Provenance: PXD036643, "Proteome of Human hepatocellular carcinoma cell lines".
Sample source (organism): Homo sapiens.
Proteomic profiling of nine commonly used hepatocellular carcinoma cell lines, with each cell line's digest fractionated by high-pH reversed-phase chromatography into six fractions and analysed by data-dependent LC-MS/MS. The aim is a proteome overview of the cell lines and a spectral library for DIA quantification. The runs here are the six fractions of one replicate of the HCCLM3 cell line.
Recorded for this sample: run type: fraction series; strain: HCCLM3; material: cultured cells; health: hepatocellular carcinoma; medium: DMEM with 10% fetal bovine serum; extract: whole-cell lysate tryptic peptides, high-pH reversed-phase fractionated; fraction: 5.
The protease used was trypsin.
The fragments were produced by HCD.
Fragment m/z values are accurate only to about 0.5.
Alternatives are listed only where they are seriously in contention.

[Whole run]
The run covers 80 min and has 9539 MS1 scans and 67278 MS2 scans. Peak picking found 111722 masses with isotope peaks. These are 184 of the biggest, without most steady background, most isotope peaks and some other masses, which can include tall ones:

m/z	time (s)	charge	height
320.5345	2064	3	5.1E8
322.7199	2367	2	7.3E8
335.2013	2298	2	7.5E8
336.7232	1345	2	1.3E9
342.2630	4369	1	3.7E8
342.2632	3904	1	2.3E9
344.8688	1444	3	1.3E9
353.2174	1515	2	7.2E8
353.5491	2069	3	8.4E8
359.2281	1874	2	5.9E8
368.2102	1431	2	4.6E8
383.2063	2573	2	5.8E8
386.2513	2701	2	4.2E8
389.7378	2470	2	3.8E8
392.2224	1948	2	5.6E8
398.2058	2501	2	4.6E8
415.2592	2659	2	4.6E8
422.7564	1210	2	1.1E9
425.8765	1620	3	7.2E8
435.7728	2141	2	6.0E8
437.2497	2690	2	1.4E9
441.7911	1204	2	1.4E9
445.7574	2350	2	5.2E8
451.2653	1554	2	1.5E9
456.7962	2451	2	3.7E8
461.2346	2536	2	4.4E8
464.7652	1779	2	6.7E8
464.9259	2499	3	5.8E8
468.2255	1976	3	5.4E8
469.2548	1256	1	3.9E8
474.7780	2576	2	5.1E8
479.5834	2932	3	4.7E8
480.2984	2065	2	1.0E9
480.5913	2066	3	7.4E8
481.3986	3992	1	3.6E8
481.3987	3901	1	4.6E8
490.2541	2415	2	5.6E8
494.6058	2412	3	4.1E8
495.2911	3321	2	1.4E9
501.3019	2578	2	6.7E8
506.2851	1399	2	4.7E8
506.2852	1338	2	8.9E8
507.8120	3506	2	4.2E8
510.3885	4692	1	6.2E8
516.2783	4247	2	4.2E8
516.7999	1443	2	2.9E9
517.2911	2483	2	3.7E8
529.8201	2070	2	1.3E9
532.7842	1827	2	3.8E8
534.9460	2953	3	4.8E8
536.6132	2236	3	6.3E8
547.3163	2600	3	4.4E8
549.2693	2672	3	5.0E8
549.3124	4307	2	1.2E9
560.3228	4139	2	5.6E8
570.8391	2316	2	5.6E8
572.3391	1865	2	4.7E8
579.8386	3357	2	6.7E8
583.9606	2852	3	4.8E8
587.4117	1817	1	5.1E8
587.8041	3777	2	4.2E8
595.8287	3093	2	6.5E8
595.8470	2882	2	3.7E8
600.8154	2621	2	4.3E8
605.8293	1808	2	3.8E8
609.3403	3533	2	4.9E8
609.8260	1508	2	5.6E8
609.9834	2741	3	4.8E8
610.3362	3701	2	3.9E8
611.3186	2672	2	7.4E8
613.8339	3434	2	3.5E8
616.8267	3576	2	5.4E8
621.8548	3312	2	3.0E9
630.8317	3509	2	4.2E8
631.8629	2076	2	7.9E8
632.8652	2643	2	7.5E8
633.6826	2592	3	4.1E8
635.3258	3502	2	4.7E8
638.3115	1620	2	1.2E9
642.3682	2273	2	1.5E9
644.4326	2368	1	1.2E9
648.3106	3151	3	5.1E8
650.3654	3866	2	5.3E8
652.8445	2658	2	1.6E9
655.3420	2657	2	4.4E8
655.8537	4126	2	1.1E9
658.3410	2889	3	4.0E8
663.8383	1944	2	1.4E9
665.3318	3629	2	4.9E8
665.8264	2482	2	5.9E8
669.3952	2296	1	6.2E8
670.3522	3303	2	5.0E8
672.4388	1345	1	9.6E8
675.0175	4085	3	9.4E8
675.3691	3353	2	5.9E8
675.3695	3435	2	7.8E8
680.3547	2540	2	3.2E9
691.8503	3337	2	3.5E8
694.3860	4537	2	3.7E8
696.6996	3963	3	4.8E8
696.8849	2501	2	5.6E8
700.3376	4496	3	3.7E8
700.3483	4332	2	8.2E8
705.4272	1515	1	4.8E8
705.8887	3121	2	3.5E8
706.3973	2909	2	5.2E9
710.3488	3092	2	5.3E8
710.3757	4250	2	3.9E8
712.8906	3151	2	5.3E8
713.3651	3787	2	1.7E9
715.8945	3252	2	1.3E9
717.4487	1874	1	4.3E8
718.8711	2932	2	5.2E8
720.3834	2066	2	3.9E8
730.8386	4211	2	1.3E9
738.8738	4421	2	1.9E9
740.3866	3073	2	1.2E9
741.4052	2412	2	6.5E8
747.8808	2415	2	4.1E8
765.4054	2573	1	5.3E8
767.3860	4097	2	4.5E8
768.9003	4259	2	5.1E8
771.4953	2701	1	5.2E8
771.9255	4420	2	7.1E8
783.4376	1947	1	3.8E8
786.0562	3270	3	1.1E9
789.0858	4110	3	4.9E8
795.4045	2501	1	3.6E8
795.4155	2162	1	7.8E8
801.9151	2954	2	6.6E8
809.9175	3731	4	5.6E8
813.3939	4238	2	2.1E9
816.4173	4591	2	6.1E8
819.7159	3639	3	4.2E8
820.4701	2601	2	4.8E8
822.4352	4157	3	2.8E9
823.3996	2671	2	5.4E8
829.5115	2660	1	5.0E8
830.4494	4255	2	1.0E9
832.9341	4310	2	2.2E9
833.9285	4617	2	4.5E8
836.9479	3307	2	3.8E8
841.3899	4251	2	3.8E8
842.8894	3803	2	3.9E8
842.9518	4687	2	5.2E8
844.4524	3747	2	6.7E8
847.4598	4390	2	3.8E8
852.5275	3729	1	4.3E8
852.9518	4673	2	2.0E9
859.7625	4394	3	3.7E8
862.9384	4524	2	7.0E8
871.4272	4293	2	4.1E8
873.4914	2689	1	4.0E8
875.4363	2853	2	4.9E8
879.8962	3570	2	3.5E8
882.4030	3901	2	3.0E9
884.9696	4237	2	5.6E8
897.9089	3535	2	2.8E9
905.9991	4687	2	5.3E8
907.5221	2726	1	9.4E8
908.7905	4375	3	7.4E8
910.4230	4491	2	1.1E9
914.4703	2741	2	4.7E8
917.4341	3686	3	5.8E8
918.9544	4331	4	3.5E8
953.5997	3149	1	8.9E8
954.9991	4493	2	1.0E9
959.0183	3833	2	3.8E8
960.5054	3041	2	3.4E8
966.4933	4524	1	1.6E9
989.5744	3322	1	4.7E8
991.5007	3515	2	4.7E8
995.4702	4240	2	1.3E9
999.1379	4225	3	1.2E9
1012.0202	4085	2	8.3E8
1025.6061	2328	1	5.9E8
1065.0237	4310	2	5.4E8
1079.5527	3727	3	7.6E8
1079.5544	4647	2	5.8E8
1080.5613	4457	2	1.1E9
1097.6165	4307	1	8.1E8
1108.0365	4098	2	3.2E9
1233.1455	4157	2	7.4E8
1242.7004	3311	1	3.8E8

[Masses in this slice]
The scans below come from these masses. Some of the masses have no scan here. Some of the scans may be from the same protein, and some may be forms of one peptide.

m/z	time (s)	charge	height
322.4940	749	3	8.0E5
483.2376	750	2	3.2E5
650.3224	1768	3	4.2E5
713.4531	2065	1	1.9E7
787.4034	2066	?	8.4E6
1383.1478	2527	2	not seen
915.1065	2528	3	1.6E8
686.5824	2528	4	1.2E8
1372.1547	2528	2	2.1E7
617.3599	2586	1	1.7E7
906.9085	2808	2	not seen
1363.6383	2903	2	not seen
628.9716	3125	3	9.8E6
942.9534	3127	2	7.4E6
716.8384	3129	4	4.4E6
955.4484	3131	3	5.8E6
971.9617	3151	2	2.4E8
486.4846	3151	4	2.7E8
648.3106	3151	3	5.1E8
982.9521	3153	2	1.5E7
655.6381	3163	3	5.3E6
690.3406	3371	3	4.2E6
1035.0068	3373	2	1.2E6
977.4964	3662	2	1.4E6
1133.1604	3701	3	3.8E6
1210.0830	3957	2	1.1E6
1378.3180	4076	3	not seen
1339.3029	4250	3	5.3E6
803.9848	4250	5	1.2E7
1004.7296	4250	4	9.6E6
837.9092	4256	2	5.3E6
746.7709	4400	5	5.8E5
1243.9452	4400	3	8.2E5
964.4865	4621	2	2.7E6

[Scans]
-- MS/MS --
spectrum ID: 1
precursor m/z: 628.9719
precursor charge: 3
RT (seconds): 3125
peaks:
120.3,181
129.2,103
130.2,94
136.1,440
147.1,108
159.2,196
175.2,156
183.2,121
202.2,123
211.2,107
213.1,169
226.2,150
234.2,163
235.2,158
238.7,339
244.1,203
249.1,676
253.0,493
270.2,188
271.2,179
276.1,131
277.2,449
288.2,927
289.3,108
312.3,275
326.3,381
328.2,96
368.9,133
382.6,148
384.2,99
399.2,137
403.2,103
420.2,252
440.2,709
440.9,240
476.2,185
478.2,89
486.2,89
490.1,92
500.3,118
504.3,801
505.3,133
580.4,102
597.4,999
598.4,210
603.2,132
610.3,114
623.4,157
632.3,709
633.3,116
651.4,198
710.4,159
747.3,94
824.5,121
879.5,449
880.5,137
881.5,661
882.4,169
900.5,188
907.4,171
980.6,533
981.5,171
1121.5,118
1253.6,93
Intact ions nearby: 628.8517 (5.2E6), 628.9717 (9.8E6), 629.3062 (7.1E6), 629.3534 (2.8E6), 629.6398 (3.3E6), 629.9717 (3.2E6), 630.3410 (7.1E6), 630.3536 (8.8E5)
Peak assignments: 147.1 [y1+ +K] | 234.2 [y2+ +S] | 420.2 [y3+ +W] | 632.3 [y5+ +PD] | 747.3 [y6+ +D] | 907.4 [y7+ +C[Carbamidomethyl]] | 1121.5 [y9+ +DV] | 270.2 [b2+ +LR] | 504.3 [b4+ +PH] | 253.0 [b4++] | 651.4 [b5+ +F] | 326.3 [b5++] | 879.5 [b7+ +LD] | 440.2 [b7++] | 1253.6 [b10+ +VC[Carbamidomethyl]D] | 403.2 [y3-NH3+] | 159.2 [W immonium] | 505.3 [b4+ M+1] | 880.5 [b7+ M+1]
Candidate: LRPHFLDVC[Carbamidomethyl]DPDWSK
Confidence in the match: confident

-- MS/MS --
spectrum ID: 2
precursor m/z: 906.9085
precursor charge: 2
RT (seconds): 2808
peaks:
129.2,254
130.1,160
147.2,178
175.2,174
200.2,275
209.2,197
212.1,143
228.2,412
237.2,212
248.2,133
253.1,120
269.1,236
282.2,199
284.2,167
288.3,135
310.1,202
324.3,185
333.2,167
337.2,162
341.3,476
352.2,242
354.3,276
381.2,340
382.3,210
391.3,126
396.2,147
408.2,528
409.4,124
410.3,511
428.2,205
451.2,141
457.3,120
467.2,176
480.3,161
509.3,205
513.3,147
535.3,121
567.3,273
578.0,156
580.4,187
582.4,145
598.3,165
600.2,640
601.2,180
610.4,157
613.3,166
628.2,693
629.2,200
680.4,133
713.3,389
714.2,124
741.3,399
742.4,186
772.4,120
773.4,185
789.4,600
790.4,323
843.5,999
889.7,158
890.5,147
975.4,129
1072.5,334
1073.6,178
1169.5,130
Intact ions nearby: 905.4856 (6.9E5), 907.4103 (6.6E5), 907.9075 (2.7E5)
Peak assignments: 147.2 [y1+ +K] | 248.2 [y2+ +T] | 408.2 [y3+ +C[Carbamidomethyl]] | 789.4 [y7+] | 975.4 [y8+ +W] | 1072.5 [y9+ +P] | 628.2 [b6+] | 741.3 [b7+ +L] | 129.2 [y1-H2O+] | 772.4 [y7-NH3+] | 600.2 [a6+] | 713.3 [a7+] | 409.4 [y3+ M+1] | 629.2 [b6+ M+1] | 742.4 [b7+ M+1] | 790.4 [y7+ M+1] | 1073.6 [y9+ M+1]
Candidate: SGC[Carbamidomethyl]EGHLPWPNGIC[Carbamidomethyl]TK
Confidence in the match: confident

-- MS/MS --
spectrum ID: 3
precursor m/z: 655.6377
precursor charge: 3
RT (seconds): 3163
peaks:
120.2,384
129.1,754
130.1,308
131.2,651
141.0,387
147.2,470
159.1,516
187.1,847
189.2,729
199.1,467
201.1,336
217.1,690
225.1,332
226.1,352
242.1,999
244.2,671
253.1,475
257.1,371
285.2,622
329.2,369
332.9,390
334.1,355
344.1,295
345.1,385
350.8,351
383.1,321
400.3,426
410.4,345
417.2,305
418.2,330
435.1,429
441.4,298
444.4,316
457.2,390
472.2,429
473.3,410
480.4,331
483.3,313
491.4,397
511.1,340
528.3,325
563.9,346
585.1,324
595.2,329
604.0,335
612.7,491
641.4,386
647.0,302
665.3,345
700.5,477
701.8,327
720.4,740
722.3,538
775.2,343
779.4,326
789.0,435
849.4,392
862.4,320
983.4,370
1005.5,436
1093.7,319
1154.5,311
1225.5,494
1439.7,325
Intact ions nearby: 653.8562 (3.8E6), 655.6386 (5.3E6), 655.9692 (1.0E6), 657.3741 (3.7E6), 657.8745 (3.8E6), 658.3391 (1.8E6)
Peak assignments: 147.2 [y1+ +K] | 700.5 [y5+] | 1154.5 [y9+] | 1225.5 [y10+ +A] | 1439.7 [y12+ +DV] | 720.4 [y12++] | 789.0 [y13++ +H] | 862.4 [y14++ +F] | 242.1 [b2+ +LQ] | 641.4 [b5+ +FHD] | 1005.5 [b9+] | 701.8 [b12++ +IFH] | 511.1 [b13+++ +Q] | 129.1 [y1-H2O+] | 417.2 [y3-H2O+] | 435.1 [y3+ or b8++] | 120.2 [F immonium]
Candidate: LQFHDVAGDIFHQQC[Carbamidomethyl]K with a sodium ion in place of a proton (+21.982 Da) (unlocalised)
Confidence in the match: probable

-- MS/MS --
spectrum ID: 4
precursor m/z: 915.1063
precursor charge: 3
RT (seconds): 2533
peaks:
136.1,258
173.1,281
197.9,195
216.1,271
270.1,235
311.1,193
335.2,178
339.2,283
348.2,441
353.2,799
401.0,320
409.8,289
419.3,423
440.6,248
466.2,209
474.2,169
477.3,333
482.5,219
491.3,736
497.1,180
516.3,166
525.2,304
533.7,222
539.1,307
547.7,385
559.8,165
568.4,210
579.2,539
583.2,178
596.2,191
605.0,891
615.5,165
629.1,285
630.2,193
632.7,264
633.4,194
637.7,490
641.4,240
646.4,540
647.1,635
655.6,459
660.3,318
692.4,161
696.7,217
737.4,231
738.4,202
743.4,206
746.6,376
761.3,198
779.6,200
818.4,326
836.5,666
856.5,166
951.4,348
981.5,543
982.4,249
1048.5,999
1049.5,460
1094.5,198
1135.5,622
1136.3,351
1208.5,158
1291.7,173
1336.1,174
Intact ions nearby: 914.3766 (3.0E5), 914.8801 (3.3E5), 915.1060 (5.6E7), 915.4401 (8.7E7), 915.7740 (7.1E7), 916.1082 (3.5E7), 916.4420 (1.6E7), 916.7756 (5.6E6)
Peak assignments: 348.2 [y4+] | 419.3 [y5+ +A] | 579.2 [y6+ +C[Carbamidomethyl]] | 692.4 [y7+ +L] | 836.5 [y9+ +GS] | 951.4 [y10+ +D] | 1048.5 [y11+ +P] | 1135.5 [y12+ +S] | 568.4 [y12++] | 216.1 [b2+ +TN] | 353.2 [b3+ +H] | 466.2 [b4+ +I] | 660.3 [b6+ +GH] | 818.4 [b8+ +TG] | 409.8 [b8++] | 981.5 [b9+ +Y] | 491.3 [b9++] | 1094.5 [b10+ +L] | 547.7 [b10++] | 1208.5 [b11+ +N] | 605.0 [b11++] | 335.2 [b3-H2O+] | 743.4 [b7-H2O+] | 1291.7 [b12-H2O+] | 746.6 [b14-H2O++] | 655.6 [b12++ or b19+++] | 761.3 [b7+ or y8-H2O+] | 136.1 [Y immonium] | 982.4 [b9+ M+1] | 1049.5 [y11+ M+1] | 1136.3 [y12+ M+1]
Candidate: TNHIGHTGYLNTVTVSPDGSLC[Carbamidomethyl]ASGGK
Confidence in the match: confident

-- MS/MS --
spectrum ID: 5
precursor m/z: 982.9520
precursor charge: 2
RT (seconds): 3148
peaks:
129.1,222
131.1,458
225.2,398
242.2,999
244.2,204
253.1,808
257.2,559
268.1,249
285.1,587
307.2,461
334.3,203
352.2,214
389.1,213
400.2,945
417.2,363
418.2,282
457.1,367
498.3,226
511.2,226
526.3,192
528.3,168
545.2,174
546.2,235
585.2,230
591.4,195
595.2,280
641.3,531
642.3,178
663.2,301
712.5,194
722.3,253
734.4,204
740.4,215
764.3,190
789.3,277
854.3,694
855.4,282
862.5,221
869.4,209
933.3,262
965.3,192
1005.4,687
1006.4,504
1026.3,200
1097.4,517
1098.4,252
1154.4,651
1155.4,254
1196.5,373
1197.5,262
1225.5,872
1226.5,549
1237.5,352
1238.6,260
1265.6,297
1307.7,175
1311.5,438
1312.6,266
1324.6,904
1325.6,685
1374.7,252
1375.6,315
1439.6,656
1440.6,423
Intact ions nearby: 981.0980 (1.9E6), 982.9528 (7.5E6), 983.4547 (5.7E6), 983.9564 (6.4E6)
Same neutral mass as scan 3, at another charge and at about the same time. Recurring here: that scan's b2+, b5+, b9+, y9+, y10+, y12+ and y14++.
Peak assignments: 307.2 [y2+ +C[Carbamidomethyl]K] | 1097.4 [y8+] | 1154.4 [y9+ +G] | 1225.5 [y10+ +A] | 1324.6 [y11+ +V] | 663.2 [y11++] | 1439.6 [y12+ +D] | 862.5 [y14++ +FH] | 242.2 [b2+ +LQ] | 389.1 [b3+ +F] | 526.3 [b4+ +H] | 641.3 [b5+ +D] | 740.4 [b6+ +V] | 1005.4 [b9+ +AGD[Cation:Na]] | 1265.6 [b11+ +IF] | 129.1 [y1-H2O+] | 417.2 [y3-H2O+] | 545.2 [y4-H2O+] | 546.2 [y4-NH3+] | 225.2 [b2-NH3+] | 722.3 [b6-H2O+] | 498.3 [a4+] | 712.5 [a6+] | 1374.7 [a12+] | 642.3 [b5+ M+1] | 1006.4 [b9+ M+1] | 1098.4 [y8+ M+1] | 1155.4 [y9+ M+1] | 1226.5 [y10+ M+1] | 1325.6 [y11+ M+1] | 1440.6 [y12+ M+1]
Candidate: LQFHDVAGDIFHQQC[Carbamidomethyl]K plus a sodium ion in place of a proton (+21.982 Da), site not determined
Confidence in the match: probable

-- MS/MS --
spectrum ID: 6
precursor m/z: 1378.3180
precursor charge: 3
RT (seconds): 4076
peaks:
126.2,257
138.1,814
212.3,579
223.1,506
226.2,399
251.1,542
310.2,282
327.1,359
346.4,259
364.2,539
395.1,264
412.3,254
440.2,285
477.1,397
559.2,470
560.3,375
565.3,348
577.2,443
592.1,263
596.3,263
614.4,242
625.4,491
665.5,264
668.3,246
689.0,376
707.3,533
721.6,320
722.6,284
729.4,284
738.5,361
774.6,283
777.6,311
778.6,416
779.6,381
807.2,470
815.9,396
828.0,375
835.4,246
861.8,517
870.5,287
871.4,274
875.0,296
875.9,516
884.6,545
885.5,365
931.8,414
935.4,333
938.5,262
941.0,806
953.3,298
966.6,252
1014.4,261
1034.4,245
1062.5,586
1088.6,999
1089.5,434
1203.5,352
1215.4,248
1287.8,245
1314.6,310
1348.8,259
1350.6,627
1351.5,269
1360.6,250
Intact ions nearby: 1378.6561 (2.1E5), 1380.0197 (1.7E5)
Peak assignments: 625.4 [y5+] | 1088.6 [y9+] | 1203.5 [y10+ +D] | 1350.6 [y11+ +F] | 212.3 [b2+ +NP] | 327.1 [b3+ +D] | 440.2 [b4+ +L] | 577.2 [b5+ +H] | 935.4 [b8+ +EDN] | 1034.4 [b9+ +V] | 815.9 [b14++] | 884.6 [b15++ +H] | 941.0 [b16++ +I] | 665.5 [b17+++ +I] | 310.2 [b3-NH3+] | 412.3 [a4+] | 1089.5 [y9+ M+1] | 1351.5 [y11+ M+1]
Candidate: NPDLHEDNVTEQTHHIIIPSYAAWFDYNSVHAIER picked at isotope +1
Confidence in the match: likely
Close rivals: NPDLHEDNVTEQTHHIIIPSYAAWFDYN[Deamidated]SVHAIER [unlikely]
The 1 Da shift has two readings: isotope or deamidation.

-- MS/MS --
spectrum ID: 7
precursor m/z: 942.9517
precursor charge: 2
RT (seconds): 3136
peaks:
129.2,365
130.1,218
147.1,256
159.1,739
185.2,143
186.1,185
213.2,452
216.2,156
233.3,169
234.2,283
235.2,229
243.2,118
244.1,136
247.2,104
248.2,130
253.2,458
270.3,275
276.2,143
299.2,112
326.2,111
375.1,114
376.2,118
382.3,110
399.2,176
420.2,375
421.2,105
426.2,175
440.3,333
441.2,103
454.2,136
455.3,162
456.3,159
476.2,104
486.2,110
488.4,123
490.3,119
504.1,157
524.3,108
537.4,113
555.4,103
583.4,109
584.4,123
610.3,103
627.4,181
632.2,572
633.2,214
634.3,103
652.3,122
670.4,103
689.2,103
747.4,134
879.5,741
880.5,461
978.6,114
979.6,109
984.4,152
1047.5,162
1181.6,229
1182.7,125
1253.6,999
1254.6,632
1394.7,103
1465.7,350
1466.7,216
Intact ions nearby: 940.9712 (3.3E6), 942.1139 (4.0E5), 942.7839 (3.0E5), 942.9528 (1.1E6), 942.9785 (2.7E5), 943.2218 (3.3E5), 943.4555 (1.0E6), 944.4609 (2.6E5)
Same neutral mass as scan 1, in a different charge state and at about the same time. Recurring here: that scan's b2+, b7+, b7++, b10+, y1+, y2+, y3+ and y5+.
Peak assignments: 147.1 [y1+ +K] | 234.2 [y2+ +S] | 420.2 [y3+ +W] | 632.2 [y5+ +PD] | 454.2 [y7++ +C[Carbamidomethyl]D] | 270.3 [b2+ +LR] | 879.5 [b7+] | 440.3 [b7++] | 978.6 [b8+ +V] | 1253.6 [b10+ +C[Carbamidomethyl]D] | 627.4 [b10++] | 1465.7 [b12+ +PD] | 129.2 [y1-H2O+] | 253.2 [b2-NH3+] | 747.4 [b6-NH3+] | 159.1 [W immonium] | 421.2 [y3+ M+1] | 633.2 [y5+ M+1] | 880.5 [b7+ M+1] | 1254.6 [b10+ M+1] | 1466.7 [b12+ M+1]
Candidate: LRPHFLDVC[Carbamidomethyl]DPDWSK
Confidence in the match: confident

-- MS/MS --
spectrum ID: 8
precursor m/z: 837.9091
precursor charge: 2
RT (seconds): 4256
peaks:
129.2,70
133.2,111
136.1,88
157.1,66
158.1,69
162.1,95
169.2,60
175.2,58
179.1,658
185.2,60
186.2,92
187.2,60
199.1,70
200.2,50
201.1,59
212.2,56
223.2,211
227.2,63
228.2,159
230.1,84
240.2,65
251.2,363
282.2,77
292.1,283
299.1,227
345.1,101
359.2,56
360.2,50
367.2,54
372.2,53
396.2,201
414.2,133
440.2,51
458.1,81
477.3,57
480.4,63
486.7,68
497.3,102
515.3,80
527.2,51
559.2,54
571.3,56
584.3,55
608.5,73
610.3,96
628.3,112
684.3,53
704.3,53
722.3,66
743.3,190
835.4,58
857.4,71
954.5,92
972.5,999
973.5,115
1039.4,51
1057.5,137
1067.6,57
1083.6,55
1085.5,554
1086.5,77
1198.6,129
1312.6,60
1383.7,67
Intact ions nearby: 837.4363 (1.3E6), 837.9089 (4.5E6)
Peak assignments: 179.1 [y1+ +C[Carbamidomethyl]] | 292.1 [y2+ +L] | 477.3 [y4+ +NA] | 251.2 [b2+ +HL] | 414.2 [b3+ +Y] | 515.3 [b4+ +T] | 628.3 [b5+ +L] | 743.3 [b6+ +D] | 972.5 [b9+ +GGD] | 1085.5 [b10+ +I] | 1198.6 [b11+ +I] | 1312.6 [b12+ +N] | 1383.7 [b13+ +A] | 345.1 [y3-H2O+] | 396.2 [b3-H2O+] | 497.3 [b4-H2O+] | 610.3 [b5-H2O+] | 954.5 [b9-H2O+] | 1067.6 [b10-H2O+] | 223.2 [a2+] | 136.1 [Y immonium] | 973.5 [b9+ M+1] | 1086.5 [b10+ M+1]
Candidate: HLYTLDGGDIINALC[Carbamidomethyl]
Confidence in the match: confident

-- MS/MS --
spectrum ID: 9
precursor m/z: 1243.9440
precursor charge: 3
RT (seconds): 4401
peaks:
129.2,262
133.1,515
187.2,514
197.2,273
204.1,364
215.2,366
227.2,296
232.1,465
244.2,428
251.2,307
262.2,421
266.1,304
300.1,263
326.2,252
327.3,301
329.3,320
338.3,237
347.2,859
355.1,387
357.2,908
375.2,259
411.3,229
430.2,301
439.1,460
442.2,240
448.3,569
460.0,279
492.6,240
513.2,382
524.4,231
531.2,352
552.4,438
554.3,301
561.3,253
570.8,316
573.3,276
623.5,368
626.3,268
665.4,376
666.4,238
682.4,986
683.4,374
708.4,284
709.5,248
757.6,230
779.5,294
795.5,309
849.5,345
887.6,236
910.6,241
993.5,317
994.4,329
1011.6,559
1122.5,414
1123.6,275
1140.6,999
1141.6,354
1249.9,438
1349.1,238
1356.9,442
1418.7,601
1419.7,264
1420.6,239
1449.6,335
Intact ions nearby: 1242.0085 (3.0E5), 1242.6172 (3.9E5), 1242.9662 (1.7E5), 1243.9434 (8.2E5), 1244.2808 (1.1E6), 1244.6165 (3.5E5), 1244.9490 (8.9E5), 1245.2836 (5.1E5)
Peak assignments: 682.4 [y5+] | 910.6 [y7+ +LD] | 1011.6 [y8+ +T] | 1140.6 [y9+ +E] | 570.8 [y9++] | 1418.7 [y11+ +YD] | 1249.9 [y21++] | 1356.9 [y23++ +LT] | 215.2 [b2+ +LT] | 375.2 [b3+ +C[Carbamidomethyl]] | 561.3 [b5+ +AD] | 129.2 [y1-H2O+] | 779.5 [y6-H2O+] | 197.2 [b2-H2O+] | 357.2 [b3-H2O+] | 887.6 [b9-H2O+] | 187.2 [a2+] | 347.2 [a3+] | 683.4 [y5+ M+1] | 1141.6 [y9+ M+1] | 1419.7 [y11+ M+1]
Candidate: LTC[Carbamidomethyl]ADTTAALLTSHLLQSEIGDYDETLDREHLK
Confidence in the match: probable

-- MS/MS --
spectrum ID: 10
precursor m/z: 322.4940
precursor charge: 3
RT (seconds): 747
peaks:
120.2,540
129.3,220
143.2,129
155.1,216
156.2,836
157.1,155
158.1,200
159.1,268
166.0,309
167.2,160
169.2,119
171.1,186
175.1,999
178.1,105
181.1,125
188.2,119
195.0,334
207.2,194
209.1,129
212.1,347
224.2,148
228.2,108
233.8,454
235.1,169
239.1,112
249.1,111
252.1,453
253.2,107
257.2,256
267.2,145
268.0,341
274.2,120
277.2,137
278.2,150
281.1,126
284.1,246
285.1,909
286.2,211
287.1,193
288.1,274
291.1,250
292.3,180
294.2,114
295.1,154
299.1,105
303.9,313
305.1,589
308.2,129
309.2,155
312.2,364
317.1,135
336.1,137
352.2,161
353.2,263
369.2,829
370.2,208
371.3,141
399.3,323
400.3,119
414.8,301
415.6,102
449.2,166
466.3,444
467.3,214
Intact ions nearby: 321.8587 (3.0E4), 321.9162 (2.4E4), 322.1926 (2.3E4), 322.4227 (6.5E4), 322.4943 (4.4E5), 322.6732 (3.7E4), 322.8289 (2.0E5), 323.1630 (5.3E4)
Peak assignments: 175.1 [y1+ +R] | 312.2 [y2+ +H] | 369.2 [y3+ +G] | 466.3 [y4+ +P] | 233.8 [y4++] | 284.1 [y5++ +T] | 285.1 [b2+ +FH] | 399.3 [b3+ +N] | 299.1 [b5++ +TP] | 158.1 [y1-NH3+] | 294.2 [y2-H2O+] | 257.2 [a2+] | 120.2 [F immonium] | 370.2 [y3+ M+1] | 400.3 [b3+ M+1]
Candidate: FHNTPGHR
Confidence in the match: confident

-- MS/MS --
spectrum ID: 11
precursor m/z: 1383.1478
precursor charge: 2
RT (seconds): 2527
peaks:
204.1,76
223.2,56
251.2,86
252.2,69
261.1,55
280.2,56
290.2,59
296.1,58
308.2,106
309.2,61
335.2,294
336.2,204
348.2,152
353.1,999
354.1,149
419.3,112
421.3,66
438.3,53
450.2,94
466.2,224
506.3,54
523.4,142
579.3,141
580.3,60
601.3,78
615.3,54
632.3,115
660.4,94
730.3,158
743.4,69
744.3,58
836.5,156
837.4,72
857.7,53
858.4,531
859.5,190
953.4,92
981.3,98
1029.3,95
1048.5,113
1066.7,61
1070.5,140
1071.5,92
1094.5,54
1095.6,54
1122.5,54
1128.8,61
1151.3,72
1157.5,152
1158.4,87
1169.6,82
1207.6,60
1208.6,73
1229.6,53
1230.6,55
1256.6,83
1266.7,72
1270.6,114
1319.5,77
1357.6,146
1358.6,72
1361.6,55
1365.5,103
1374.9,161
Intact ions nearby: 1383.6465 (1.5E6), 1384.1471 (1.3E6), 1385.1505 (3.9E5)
Compared with scan 4, this peptide measures about 21.98 Da heavier. Recurring here: that scan's b3+, b4+, b6+, b10+, b11+, y4+, y5+ and y6+. Moved by the same mass: scan 4's y11+ to 1070.5, y12+ to 1157.5.
Peak assignments: 204.1 [y2+ +GK] | 261.1 [y3+ +G] | 348.2 [y4+ +S] | 419.3 [y5+ +A] | 579.3 [y6+ +C[Carbamidomethyl]] | 1070.5 [y11+] | 1157.5 [y12+ +S] | 1256.6 [y13+ +V] | 1357.6 [y14+ +T] | 353.1 [b3+ +TNH] | 466.2 [b4+ +I] | 523.4 [b5+ +G] | 660.4 [b6+ +H] | 1094.5 [b10+] | 1208.6 [b11+ +N] | 1266.7 [y25-H2O++] | 335.2 [b3-H2O+] | 506.3 [b5-NH3+] | 743.4 [b7-H2O+] | 438.3 [a4+] | 632.3 [a6+] | 953.4 [a9+] | 1066.7 [a10+] | 836.5 [y9+ or y17++] | 354.1 [b3+ M+1] | 580.3 [y6+ M+1] | 1071.5 [y11+ M+1] | 1158.4 [y12+ M+1] | 1358.6 [y14+ M+1]
Candidate: TNHIGHTGYLNTVTVSPDGSLC[Carbamidomethyl]ASGGK and a sodium ion in place of a proton (+21.982 Da), position not fixed by the fragments
Confidence in the match: probable

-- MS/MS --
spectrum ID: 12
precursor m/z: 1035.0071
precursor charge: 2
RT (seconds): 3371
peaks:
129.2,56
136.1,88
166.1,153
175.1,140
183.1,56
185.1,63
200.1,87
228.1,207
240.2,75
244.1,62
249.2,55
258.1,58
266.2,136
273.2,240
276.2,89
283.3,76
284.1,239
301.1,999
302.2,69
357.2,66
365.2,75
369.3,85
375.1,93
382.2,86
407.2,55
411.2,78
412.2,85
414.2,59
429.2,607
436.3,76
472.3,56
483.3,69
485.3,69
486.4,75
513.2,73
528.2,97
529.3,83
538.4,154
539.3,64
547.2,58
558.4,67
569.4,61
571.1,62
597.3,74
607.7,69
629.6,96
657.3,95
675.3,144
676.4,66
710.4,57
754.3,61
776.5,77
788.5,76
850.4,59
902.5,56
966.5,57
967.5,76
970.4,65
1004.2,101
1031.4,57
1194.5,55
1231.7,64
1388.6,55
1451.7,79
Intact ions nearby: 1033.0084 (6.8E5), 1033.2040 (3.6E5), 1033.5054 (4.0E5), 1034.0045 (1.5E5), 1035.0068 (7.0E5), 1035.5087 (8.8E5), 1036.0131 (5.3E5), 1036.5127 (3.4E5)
Peak assignments: 276.2 [y2+ +EK] | 375.1 [y3+ +V] | 538.4 [y4+ +Y] | 675.3 [y5+ +H] | 788.5 [y6+ +L] | 1031.4 [y8+ +NE] | 1194.5 [y9+ +Y] | 301.1 [b2+ +YH] | 429.2 [b3+ +Q] | 528.2 [b4+ +V] | 129.2 [y1-H2O+] | 258.1 [y2-H2O+] | 357.2 [y3-H2O+] | 657.3 [y5-H2O+] | 284.1 [b2-NH3+] | 411.2 [b3-H2O+] | 412.2 [b3-NH3+] | 597.3 [b5-H2O+] | 710.4 [b6-H2O+] | 273.2 [a2+] | 539.3 [y4+ M+1] | 676.4 [y5+ M+1]
Candidate: YHQVSLFYNELHYVEK
Confidence in the match: confident

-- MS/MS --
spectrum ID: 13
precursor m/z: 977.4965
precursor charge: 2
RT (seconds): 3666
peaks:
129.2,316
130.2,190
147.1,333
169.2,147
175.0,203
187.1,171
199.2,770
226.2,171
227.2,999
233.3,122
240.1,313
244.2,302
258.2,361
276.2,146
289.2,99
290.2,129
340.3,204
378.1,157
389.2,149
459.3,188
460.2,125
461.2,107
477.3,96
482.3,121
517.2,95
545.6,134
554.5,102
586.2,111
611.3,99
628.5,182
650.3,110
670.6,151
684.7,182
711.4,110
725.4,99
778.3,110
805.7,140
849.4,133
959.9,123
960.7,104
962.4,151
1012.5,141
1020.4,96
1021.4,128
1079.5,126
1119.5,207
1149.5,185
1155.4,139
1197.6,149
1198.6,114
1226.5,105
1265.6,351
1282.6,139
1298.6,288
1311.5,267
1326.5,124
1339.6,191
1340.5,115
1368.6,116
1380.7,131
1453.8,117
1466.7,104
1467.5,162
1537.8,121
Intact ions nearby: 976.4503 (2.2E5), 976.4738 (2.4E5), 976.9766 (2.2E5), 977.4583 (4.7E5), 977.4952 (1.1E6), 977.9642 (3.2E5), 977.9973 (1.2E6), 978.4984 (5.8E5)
Peak assignments: none
Candidate: unassigned

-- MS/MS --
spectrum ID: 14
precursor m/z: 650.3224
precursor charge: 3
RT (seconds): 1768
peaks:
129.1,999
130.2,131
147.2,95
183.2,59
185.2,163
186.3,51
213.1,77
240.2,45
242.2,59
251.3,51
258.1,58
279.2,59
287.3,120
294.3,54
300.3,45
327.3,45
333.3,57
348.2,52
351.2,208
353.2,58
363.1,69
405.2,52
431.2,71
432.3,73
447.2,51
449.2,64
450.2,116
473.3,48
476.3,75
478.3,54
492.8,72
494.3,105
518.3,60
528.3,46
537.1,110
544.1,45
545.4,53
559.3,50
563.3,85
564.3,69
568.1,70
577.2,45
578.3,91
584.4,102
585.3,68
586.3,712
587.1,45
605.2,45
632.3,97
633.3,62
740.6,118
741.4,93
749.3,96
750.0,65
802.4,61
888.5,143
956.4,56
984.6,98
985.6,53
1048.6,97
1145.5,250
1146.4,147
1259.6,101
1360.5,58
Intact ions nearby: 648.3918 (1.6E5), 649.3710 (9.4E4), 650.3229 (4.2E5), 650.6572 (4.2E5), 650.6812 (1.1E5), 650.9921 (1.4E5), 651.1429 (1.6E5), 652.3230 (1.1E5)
Peak assignments: 147.2 [y1+ +K] | 363.1 [y3+ +SE] | 450.2 [y4+ +S] | 578.3 [y5+ +Q] | 741.4 [y6+ +Y] | 888.5 [y7+ +F] | 1048.6 [y8+ +C[Carbamidomethyl]] | 1145.5 [y9+ +P] | 1259.6 [y10+ +N] | 1360.5 [y11+ +T] | 749.3 [y12++ +H] | 242.2 [b2+ +IK] | 129.1 [y1-H2O+] | 258.1 [y2-H2O+] | 432.3 [y4-H2O+] | 740.6 [y12-H2O++] | 1146.4 [y9+ M+1]
Candidate: IKPIHTNPC[Carbamidomethyl]FYQSSEK
Confidence in the match: confident

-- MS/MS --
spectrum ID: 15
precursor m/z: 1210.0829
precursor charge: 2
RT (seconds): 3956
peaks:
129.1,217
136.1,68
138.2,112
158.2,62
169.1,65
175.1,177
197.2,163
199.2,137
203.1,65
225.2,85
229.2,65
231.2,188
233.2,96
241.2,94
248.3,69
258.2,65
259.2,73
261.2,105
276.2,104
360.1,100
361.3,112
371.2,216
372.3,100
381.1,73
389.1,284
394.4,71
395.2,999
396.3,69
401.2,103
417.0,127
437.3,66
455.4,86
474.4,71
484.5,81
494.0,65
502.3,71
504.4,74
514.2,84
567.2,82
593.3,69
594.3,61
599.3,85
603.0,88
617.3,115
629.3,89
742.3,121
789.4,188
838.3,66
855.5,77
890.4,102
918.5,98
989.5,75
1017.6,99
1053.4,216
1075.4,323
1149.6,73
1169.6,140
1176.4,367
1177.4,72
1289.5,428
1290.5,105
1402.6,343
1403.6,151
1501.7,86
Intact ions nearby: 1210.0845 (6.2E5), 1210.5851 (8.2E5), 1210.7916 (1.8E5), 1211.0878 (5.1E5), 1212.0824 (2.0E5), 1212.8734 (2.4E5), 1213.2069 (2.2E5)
Peak assignments: 175.1 [y1+ +R] | 395.2 [y3+ +GY] | 567.2 [y5+ +GD] | 855.5 [y7+ +C[Carbamidomethyl]Q] | 1075.4 [y9+ +GY] | 1176.4 [y10+ +T] | 1289.5 [y11+ +I] | 1402.6 [y12+ +I] | 1501.7 [y13+ +V] | 276.2 [b2+ +KF] | 389.1 [b3+ +L] | 502.3 [b4+ +L] | 617.3 [b5+ +D] | 789.4 [b7+ +GD] | 918.5 [b8+ +E] | 1017.6 [b9+ +V] | 158.2 [y1-NH3+] | 838.3 [y7-NH3+] | 742.3 [y13-H2O++] | 258.2 [b2-H2O+] | 259.2 [b2-NH3+] | 371.2 [b3-H2O+] | 599.3 [b5-H2O+] | 248.3 [a2+] | 361.3 [a3+] | 474.4 [a4+] | 890.4 [a8+] | 989.5 [a9+] | 136.1 [Y immonium] | 396.3 [y3+ M+1] | 1177.4 [y10+ M+1] | 1290.5 [y11+ M+1] | 1403.6 [y12+ M+1]
Candidate: KFLLDGDEVIITGYC[Carbamidomethyl]QGDGYR
Confidence in the match: confident

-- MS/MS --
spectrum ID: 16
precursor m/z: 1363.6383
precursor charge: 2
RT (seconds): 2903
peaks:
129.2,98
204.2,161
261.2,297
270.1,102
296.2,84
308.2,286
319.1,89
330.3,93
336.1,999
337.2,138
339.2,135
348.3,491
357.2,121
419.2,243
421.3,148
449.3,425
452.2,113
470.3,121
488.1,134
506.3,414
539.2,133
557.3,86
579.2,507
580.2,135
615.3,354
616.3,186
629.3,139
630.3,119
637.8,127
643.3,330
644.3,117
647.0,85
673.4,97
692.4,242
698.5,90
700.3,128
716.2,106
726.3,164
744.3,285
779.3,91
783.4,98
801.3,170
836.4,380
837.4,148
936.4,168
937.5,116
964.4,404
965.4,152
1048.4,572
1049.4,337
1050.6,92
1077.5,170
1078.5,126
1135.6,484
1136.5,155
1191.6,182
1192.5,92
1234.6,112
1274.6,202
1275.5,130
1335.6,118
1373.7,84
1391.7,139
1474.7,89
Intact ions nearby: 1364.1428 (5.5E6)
Against scan 4, this peptide measures about 17.04 Da lighter. Recurring here: scan 4's y4+, y5+, y6+, y7+, y9+, y11+ and y12+. Moved by the same mass: scan 4's b3+ to 336.1, b4+ to 449.3, b6+ to 643.3, b8+ to 801.3, b9+ to 964.4.
Peak assignments: 204.2 [y2+ +GK] | 261.2 [y3+ +G] | 348.3 [y4+ +S] | 419.2 [y5+ +A] | 579.2 [y6+ +C[Carbamidomethyl]] | 692.4 [y7+ +L] | 779.3 [y8+ +S] | 836.4 [y9+ +G] | 1048.4 [y11+ +PD] | 1135.6 [y12+ +S] | 1234.6 [y13+ +V] | 1335.6 [y14+ +T] | 336.1 [b3+ +TN[Ammonia-loss]H] | 449.3 [b4+ +I] | 506.3 [b5+ +G] | 643.3 [b6+ +H] | 744.3 [b7+ +T] | 801.3 [b8+ +G] | 964.4 [b9+ +Y] | 1077.5 [b10+ +L] | 1191.6 [b11+ +N] | 1391.7 [b13+ +TV] | 129.2 [y1-H2O+] | 330.3 [y4-H2O+] | 319.1 [b3-NH3+] | 488.1 [b5-H2O+] | 726.3 [b7-H2O+] | 783.4 [b8-H2O+] | 1274.6 [b12-H2O+] | 1373.7 [b13-H2O+] | 1474.7 [b14-H2O+] | 308.2 [a3+] | 421.3 [a4+] | 615.3 [a6+] | 936.4 [a9+] | 580.2 [y6+ M+1] | 644.3 [b6+ M+1] | 837.4 [y9+ M+1] | 965.4 [b9+ M+1] | 1049.4 [y11+ M+1] | 1078.5 [b10+ M+1] | 1136.5 [y12+ M+1] | 1192.5 [b11+ M+1]
Candidate: TN[Ammonia-loss]HIGHTGYLNTVTVSPDGSLC[Carbamidomethyl]ASGGK
Confidence in the match: likely

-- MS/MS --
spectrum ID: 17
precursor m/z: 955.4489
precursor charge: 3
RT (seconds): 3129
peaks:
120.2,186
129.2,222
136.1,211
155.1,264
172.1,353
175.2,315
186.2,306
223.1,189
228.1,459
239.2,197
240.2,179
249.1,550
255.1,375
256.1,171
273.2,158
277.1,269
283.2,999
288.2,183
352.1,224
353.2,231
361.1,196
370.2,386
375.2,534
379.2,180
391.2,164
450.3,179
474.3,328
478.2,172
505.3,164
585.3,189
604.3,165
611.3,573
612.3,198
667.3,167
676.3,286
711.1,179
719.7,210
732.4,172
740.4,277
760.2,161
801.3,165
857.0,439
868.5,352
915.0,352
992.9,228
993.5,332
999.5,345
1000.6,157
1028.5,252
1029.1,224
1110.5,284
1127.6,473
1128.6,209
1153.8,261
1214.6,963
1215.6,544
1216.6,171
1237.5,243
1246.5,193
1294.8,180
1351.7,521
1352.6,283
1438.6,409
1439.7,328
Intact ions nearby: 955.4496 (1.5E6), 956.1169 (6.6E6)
Peak assignments: 175.2 [y1+ +R] | 288.2 [y2+ +L] | 375.2 [y3+ +S] | 474.3 [y4+ +V] | 611.3 [y5+ +H] | 740.4 [y6+ +E] | 868.5 [y7+ +Q] | 999.5 [y8+ +M] | 1127.6 [y9+ +Q] | 1214.6 [y10+ +S] | 1351.7 [y11+ +H] | 676.3 [y11++] | 1438.6 [y12+ +S] | 719.7 [y12++] | 801.3 [y13++ +Y] | 915.0 [y15++ +VQ] | 992.9 [y17++ +GV] | 1028.5 [y18++ +A] | 1153.8 [y20++ +SY] | 1294.8 [y23++ +PGQ] | 277.1 [b2+ +FE] | 249.1 [a2+] | 1110.5 [y19++ or y9-NH3+] | 1246.5 [y22++ or b12-NH3+] | 136.1 [Y immonium] | 612.3 [y5+ M+1] | 1000.6 [y8+ M+1] | 1128.6 [y9+ M+1] | 1215.6 [y10+ M+1] | 1352.6 [y11+ M+1] | 1439.7 [y12+ M+1]
Candidate: FEPGQSYAGVVQYSHSQMQEHVSLR
Confidence in the match: confident

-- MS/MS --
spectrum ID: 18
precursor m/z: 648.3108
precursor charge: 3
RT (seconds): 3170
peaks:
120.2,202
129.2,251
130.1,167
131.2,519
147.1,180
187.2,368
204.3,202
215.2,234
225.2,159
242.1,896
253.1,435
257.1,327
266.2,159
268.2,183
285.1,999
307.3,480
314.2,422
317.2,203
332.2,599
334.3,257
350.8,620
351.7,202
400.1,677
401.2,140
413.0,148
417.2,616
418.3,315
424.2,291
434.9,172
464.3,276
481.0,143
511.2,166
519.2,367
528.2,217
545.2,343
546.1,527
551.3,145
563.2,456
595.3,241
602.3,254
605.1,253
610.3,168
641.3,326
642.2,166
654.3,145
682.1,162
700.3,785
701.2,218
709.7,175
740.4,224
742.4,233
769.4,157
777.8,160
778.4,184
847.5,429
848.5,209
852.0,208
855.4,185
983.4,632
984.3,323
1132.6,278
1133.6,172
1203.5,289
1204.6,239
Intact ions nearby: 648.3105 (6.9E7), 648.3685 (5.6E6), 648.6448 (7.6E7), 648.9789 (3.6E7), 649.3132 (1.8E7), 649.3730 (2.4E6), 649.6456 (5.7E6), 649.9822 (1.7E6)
Compared with scan 5, this peptide measures about 21.98 Da lighter. The peaks in common include that scan's b2+, b5+, b6+ and y2+. Moved by the same mass: scan 5's b9+ to 983.4, y9+ to 1132.6, y10+ to 1203.5.
Peak assignments: 147.1 [y1+ +K] | 307.3 [y2+ +C[Carbamidomethyl]] | 563.2 [y4+ +QQ] | 700.3 [y5+ +H] | 350.8 [y5++] | 847.5 [y6+ +F] | 424.2 [y6++] | 481.0 [y7++ +I] | 1132.6 [y9+ +GD] | 1203.5 [y10+ +A] | 602.3 [y10++] | 709.7 [y12++ +DV] | 777.8 [y13++ +H] | 519.2 [y13+++] | 242.1 [b2+ +LQ] | 641.3 [b5+ +FHD] | 740.4 [b6+ +V] | 983.4 [b9+ +AGD] | 417.2 [y3-H2O+] | 545.2 [y4-H2O+] | 434.9 [b8++ or y11+++] | 642.2 [b5+ M+1] | 701.2 [y5+ M+1] | 848.5 [y6+ M+1] | 984.3 [b9+ M+1] | 1133.6 [y9+ M+1] | 1204.6 [y10+ M+1]
Candidate: LQFHDVAGDIFHQQC[Carbamidomethyl]K
Confidence in the match: confident

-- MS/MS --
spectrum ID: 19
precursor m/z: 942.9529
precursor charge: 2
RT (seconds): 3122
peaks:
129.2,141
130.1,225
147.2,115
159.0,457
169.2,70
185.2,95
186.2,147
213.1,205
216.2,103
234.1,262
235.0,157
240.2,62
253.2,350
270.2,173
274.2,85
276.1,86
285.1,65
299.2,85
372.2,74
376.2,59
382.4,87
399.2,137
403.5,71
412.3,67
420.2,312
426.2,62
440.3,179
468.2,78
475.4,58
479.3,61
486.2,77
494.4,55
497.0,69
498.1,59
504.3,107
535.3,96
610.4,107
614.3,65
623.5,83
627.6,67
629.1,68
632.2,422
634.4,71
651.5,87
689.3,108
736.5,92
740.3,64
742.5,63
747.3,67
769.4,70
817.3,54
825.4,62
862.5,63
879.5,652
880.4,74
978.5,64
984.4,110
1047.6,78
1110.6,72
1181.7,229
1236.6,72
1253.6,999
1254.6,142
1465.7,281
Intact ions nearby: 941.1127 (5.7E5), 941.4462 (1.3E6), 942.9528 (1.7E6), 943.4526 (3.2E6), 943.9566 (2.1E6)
The same precursor as scan 7 and at about the same time. Shared peaks include that scan's b7++, b8+, b10+, b12+, y1+, y2+, y3+ and y5+.
Peak assignments: 147.2 [y1+ +K] | 234.1 [y2+ +S] | 420.2 [y3+ +W] | 535.3 [y4+ +D] | 632.2 [y5+ +P] | 270.2 [b2+ +LR] | 504.3 [b4+ +PH] | 651.5 [b5+ +F] | 879.5 [b7+ +LD] | 440.3 [b7++] | 978.5 [b8+ +V] | 1253.6 [b10+ +C[Carbamidomethyl]D] | 1465.7 [b12+ +PD] | 130.1 [y1-NH3+] | 614.3 [y5-H2O+] | 253.2 [b2-NH3+] | 486.2 [b4-H2O+] | 634.4 [b5-NH3+] | 862.5 [b7-NH3+] | 1236.6 [b10-NH3+] | 623.5 [a5+] | 736.5 [a6+] | 1110.6 [a9+] | 159.0 [W immonium] | 880.4 [b7+ M+1] | 1254.6 [b10+ M+1]
Candidate: LRPHFLDVC[Carbamidomethyl]DPDWSK
Confidence in the match: confident

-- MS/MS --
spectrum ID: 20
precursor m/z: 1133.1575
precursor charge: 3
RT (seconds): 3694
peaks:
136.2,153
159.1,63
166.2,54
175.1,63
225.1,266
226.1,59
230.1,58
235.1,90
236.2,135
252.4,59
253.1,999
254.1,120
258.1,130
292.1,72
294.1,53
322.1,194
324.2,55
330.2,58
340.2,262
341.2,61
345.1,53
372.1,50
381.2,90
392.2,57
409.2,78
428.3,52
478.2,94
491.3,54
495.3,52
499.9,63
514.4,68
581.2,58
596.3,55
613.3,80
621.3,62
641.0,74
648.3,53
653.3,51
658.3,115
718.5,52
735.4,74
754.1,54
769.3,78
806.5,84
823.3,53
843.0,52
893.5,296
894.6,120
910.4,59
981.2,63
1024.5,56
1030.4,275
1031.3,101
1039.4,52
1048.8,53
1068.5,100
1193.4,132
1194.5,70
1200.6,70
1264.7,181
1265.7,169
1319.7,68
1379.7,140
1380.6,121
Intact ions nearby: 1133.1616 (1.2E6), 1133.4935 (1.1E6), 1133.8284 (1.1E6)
Peak assignments: 175.1 [y1+ +R] | 621.3 [y5+] | 735.4 [y6+ +N] | 806.5 [y7+ +A] | 893.5 [y8+ +S] | 1030.4 [y9+ +H] | 1193.4 [y10+ +Y] | 1264.7 [y11+ +A] | 1379.7 [y12+ +D] | 1319.7 [y22++] | 253.1 [b2+ +DH] | 340.2 [b3+ +S] | 648.3 [b10++] | 392.2 [y3-NH3+] | 1200.6 [y20-H2O++] | 235.1 [b2-H2O+] | 322.1 [b3-H2O+] | 225.1 [a2+] | 136.2 [Y immonium] | 159.1 [W immonium] | 894.6 [y8+ M+1] | 1031.3 [y9+ M+1] | 1194.5 [y10+ M+1] | 1265.7 [y11+ M+1] | 1380.6 [y12+ M+1]
Candidate: DHSPC[Carbamidomethyl]YGYQ[Deamidated]WLSEEHQDAYHSANLVFSR
Confidence in the match: possible
Close rivals: DHSPC[Carbamidomethyl]YGYQWLSEEHQ[Deamidated]DAYHSANLVFSR [unlikely]; DHSPC[Carbamidomethyl]YGYQWLSEEHQDAYHSANLVFSR picked at isotope +1 [unlikely]

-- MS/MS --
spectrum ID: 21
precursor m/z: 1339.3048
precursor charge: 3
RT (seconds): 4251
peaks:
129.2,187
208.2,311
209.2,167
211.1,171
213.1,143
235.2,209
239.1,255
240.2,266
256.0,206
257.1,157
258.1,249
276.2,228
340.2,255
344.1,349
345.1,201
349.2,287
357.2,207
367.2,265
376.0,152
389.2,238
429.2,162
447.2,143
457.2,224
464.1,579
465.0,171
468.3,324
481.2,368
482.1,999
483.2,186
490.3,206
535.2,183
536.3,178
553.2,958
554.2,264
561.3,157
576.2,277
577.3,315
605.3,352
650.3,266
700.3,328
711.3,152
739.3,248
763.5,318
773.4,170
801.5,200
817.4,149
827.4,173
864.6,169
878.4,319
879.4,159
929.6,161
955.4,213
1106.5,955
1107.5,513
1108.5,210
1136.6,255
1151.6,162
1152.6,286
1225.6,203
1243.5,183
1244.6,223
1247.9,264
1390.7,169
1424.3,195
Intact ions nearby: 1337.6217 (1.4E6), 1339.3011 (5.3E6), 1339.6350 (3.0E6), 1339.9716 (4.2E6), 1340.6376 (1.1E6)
Peak assignments: 276.2 [y2+ +EK] | 389.2 [y3+ +L] | 490.3 [y4+ +T] | 650.3 [y5+ +C[Carbamidomethyl]] | 763.5 [y6+ +L] | 878.4 [y7+ +D] | 1106.5 [y9+ +PM] | 1243.5 [y10+ +H] | 1390.7 [y11+ +F] | 258.1 [y2-H2O+] | 1225.6 [y10-H2O+] | 208.2 [b2-H2O+] | 367.2 [b4-NH3+] | 481.2 [b5-H2O+] | 482.1 [b5-NH3+] | 553.2 [b6-NH3+] | 700.3 [b7-NH3+] | 827.4 [b8-H2O+] | 955.4 [b9-H2O+] | 1151.6 [b11-H2O+] | 1152.6 [b11-NH3+] | 817.4 [a8+] | 483.2 [b5-NH3+ M+1] | 554.2 [b6-NH3+ M+1] | 879.4 [y7+ M+1] | 1107.5 [y9+ M+1]
Candidate: QPGTDAFQKPVPLEQHPDYAEYIFHPMDLC[Carbamidomethyl]TLEK picked at isotope +1
Confidence in the match: probable

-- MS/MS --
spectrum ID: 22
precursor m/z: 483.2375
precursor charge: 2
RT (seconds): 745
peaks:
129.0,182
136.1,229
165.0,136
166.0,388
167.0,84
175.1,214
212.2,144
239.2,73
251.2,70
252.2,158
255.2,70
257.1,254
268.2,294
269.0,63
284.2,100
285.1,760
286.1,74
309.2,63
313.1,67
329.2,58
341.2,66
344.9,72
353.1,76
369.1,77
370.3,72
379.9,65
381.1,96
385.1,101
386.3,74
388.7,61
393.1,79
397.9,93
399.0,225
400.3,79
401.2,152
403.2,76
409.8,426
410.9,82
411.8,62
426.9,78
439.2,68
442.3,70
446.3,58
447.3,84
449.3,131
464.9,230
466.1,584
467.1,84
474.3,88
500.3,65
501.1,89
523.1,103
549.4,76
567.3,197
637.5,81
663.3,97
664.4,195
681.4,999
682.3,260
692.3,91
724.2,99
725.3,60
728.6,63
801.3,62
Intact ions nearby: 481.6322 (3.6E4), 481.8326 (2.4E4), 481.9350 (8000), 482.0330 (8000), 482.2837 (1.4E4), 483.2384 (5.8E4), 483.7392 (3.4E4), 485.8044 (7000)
The same neutral mass as scan 10, at another charge and at about the same time. Shared peaks include that scan's b2+, y1+, y3+, y4+ and y5++.
Peak assignments: 175.1 [y1+ +R] | 369.1 [y3+ +GH] | 466.1 [y4+ +P] | 567.3 [y5+ +T] | 284.2 [y5++] | 681.4 [y6+ +N] | 341.2 [y6++] | 409.8 [y7++ +H] | 285.1 [b2+ +FH] | 500.3 [b4+ +NT] | 549.4 [y5-H2O+] | 663.3 [y6-H2O+] | 801.3 [y7-NH3+] | 381.1 [b3-H2O+] | 257.1 [a2+] | 474.3 [prec-H2O++] | 467.1 [y4+ M+1] | 682.3 [y6+ M+1]
Candidate: FHNTPGHR
Confidence in the match: confident

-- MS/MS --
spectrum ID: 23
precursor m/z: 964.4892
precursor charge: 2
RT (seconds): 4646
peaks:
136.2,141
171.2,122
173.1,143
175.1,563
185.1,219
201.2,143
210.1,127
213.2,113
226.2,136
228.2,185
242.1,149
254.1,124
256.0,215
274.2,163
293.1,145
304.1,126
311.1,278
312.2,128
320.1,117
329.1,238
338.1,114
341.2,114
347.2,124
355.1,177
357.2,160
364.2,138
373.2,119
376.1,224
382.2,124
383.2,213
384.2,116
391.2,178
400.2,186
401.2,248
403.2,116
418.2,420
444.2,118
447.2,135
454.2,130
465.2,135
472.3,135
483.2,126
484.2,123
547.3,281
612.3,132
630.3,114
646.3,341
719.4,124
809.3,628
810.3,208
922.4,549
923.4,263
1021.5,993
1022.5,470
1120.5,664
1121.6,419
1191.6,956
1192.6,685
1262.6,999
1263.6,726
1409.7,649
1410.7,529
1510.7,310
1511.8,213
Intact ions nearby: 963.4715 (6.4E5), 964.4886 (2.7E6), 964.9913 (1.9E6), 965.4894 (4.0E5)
Peak assignments: 175.1 [y1+ +R] | 304.1 [y2+ +E] | 418.2 [y3+ +N] | 547.3 [y4+ +E] | 646.3 [y5+ +V] | 809.3 [y6+ +Y] | 922.4 [y7+ +L] | 1021.5 [y8+ +V] | 1120.5 [y9+ +V] | 1191.6 [y10+ +A] | 1262.6 [y11+ +A] | 1409.7 [y12+ +F] | 1510.7 [y13+ +T] | 347.2 [b4+] | 228.2 [b3-H2O+] | 329.1 [b4-H2O+] | 719.4 [b8-H2O+] | 400.2 [b5-H2O+ or y3-H2O+] | 401.2 [y3-NH3+ or b5-NH3+] | 136.2 [Y immonium] | 810.3 [y6+ M+1] | 923.4 [y7+ M+1] | 1022.5 [y8+ M+1] | 1121.6 [y9+ M+1] | 1192.6 [y10+ M+1] | 1263.6 [y11+ M+1] | 1410.7 [y12+ M+1] | 1511.8 [y13+ M+1]
Candidate: GSTTATFAAVVLYVENER
Confidence in the match: confident

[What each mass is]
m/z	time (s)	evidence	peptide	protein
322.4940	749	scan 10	FHNTPGHR	TBL2
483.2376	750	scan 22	FHNTPGHR	TBL2
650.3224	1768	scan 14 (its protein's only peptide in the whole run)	IKPIHTNPC[Carbamidomethyl]FYQSSEK	APLF (rests on one peptide)
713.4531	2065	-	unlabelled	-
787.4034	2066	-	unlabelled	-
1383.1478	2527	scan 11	TNHIGHTGYLNTVTVSPDGSLC[Carbamidomethyl]ASGGK, carrying a sodium ion in place of a proton (+21.982 Da) at an undetermined site	RACK1
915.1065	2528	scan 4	TNHIGHTGYLNTVTVSPDGSLC[Carbamidomethyl]ASGGK	RACK1
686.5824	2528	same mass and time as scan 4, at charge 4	TNHIGHTGYLNTVTVSPDGSLC[Carbamidomethyl]ASGGK	RACK1
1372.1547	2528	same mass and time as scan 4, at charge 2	TNHIGHTGYLNTVTVSPDGSLC[Carbamidomethyl]ASGGK	RACK1
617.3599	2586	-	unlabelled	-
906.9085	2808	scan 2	SGC[Carbamidomethyl]EGHLPWPNGIC[Carbamidomethyl]TK	NPLOC4
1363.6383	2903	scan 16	TN[Ammonia-loss]HIGHTGYLNTVTVSPDGSLC[Carbamidomethyl]ASGGK (uncertain)	RACK1, if the peptide is right
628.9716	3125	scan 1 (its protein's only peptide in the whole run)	LRPHFLDVC[Carbamidomethyl]DPDWSK	PLPP1 (rests on one peptide)
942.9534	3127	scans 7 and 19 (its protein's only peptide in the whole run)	LRPHFLDVC[Carbamidomethyl]DPDWSK	PLPP1 (rests on one peptide)
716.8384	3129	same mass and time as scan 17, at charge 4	FEPGQSYAGVVQYSHSQMQEHVSLR	COL6A1
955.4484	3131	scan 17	FEPGQSYAGVVQYSHSQMQEHVSLR	COL6A1
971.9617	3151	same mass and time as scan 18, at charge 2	LQFHDVAGDIFHQQC[Carbamidomethyl]K	G6PD
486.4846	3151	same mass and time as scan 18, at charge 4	LQFHDVAGDIFHQQC[Carbamidomethyl]K	G6PD
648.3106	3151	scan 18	LQFHDVAGDIFHQQC[Carbamidomethyl]K	G6PD
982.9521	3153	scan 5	LQFHDVAGDIFHQQC[Carbamidomethyl]K with a sodium ion in place of a proton (+21.982 Da) (unlocalised)	G6PD
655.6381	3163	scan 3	LQFHDVAGDIFHQQC[Carbamidomethyl]K with a sodium ion in place of a proton (+21.982 Da); the site is not settled	G6PD
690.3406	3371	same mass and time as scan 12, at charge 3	YHQVSLFYNELHYVEK	FMNL2
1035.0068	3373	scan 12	YHQVSLFYNELHYVEK	FMNL2
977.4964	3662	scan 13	unlabelled	-
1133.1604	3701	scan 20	DHSPC[Carbamidomethyl]YGYQ[Deamidated]WLSEEHQDAYHSANLVFSR (only a guess)	A2M of Bos taurus, a contaminant, if the peptide is right
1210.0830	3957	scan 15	KFLLDGDEVIITGYC[Carbamidomethyl]QGDGYR	FAH
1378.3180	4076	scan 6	NPDLHEDNVTEQTHHIIIPSYAAWFDYNSVHAIER picked at isotope +1 (uncertain)	SMARCC2
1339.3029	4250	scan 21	QPGTDAFQKPVPLEQHPDYAEYIFHPMDLC[Carbamidomethyl]TLEK picked at isotope +1	ZMYND8
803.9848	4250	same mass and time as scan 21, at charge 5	QPGTDAFQKPVPLEQHPDYAEYIFHPMDLC[Carbamidomethyl]TLEK picked at isotope +1	ZMYND8
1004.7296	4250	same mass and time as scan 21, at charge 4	QPGTDAFQKPVPLEQHPDYAEYIFHPMDLC[Carbamidomethyl]TLEK picked at isotope +1	ZMYND8
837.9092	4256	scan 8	HLYTLDGGDIINALC[Carbamidomethyl]	RACK1
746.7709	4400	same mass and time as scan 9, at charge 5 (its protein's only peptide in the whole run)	LTC[Carbamidomethyl]ADTTAALLTSHLLQSEIGDYDETLDREHLK	FARP2 (rests on one peptide)
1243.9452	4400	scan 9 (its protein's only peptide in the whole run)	LTC[Carbamidomethyl]ADTTAALLTSHLLQSEIGDYDETLDREHLK	FARP2 (rests on one peptide)
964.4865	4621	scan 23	GSTTATFAAVVLYVENER	G6PD

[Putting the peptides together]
- Scans 3, 5, 18 and 23: 2 peptides of Glucose-6-phosphate 1-dehydrogenase (G6PD, P11413). These scans cover residues 331-348 and 371-386 of its 515 residues.
- Scans 4, 8 and 11: 2 peptides of Small ribosomal subunit protein RACK1 (RACK1, P63244). These scans cover residues 186-212 and 226-240 of its 317 residues. Scan 16 may belong here too.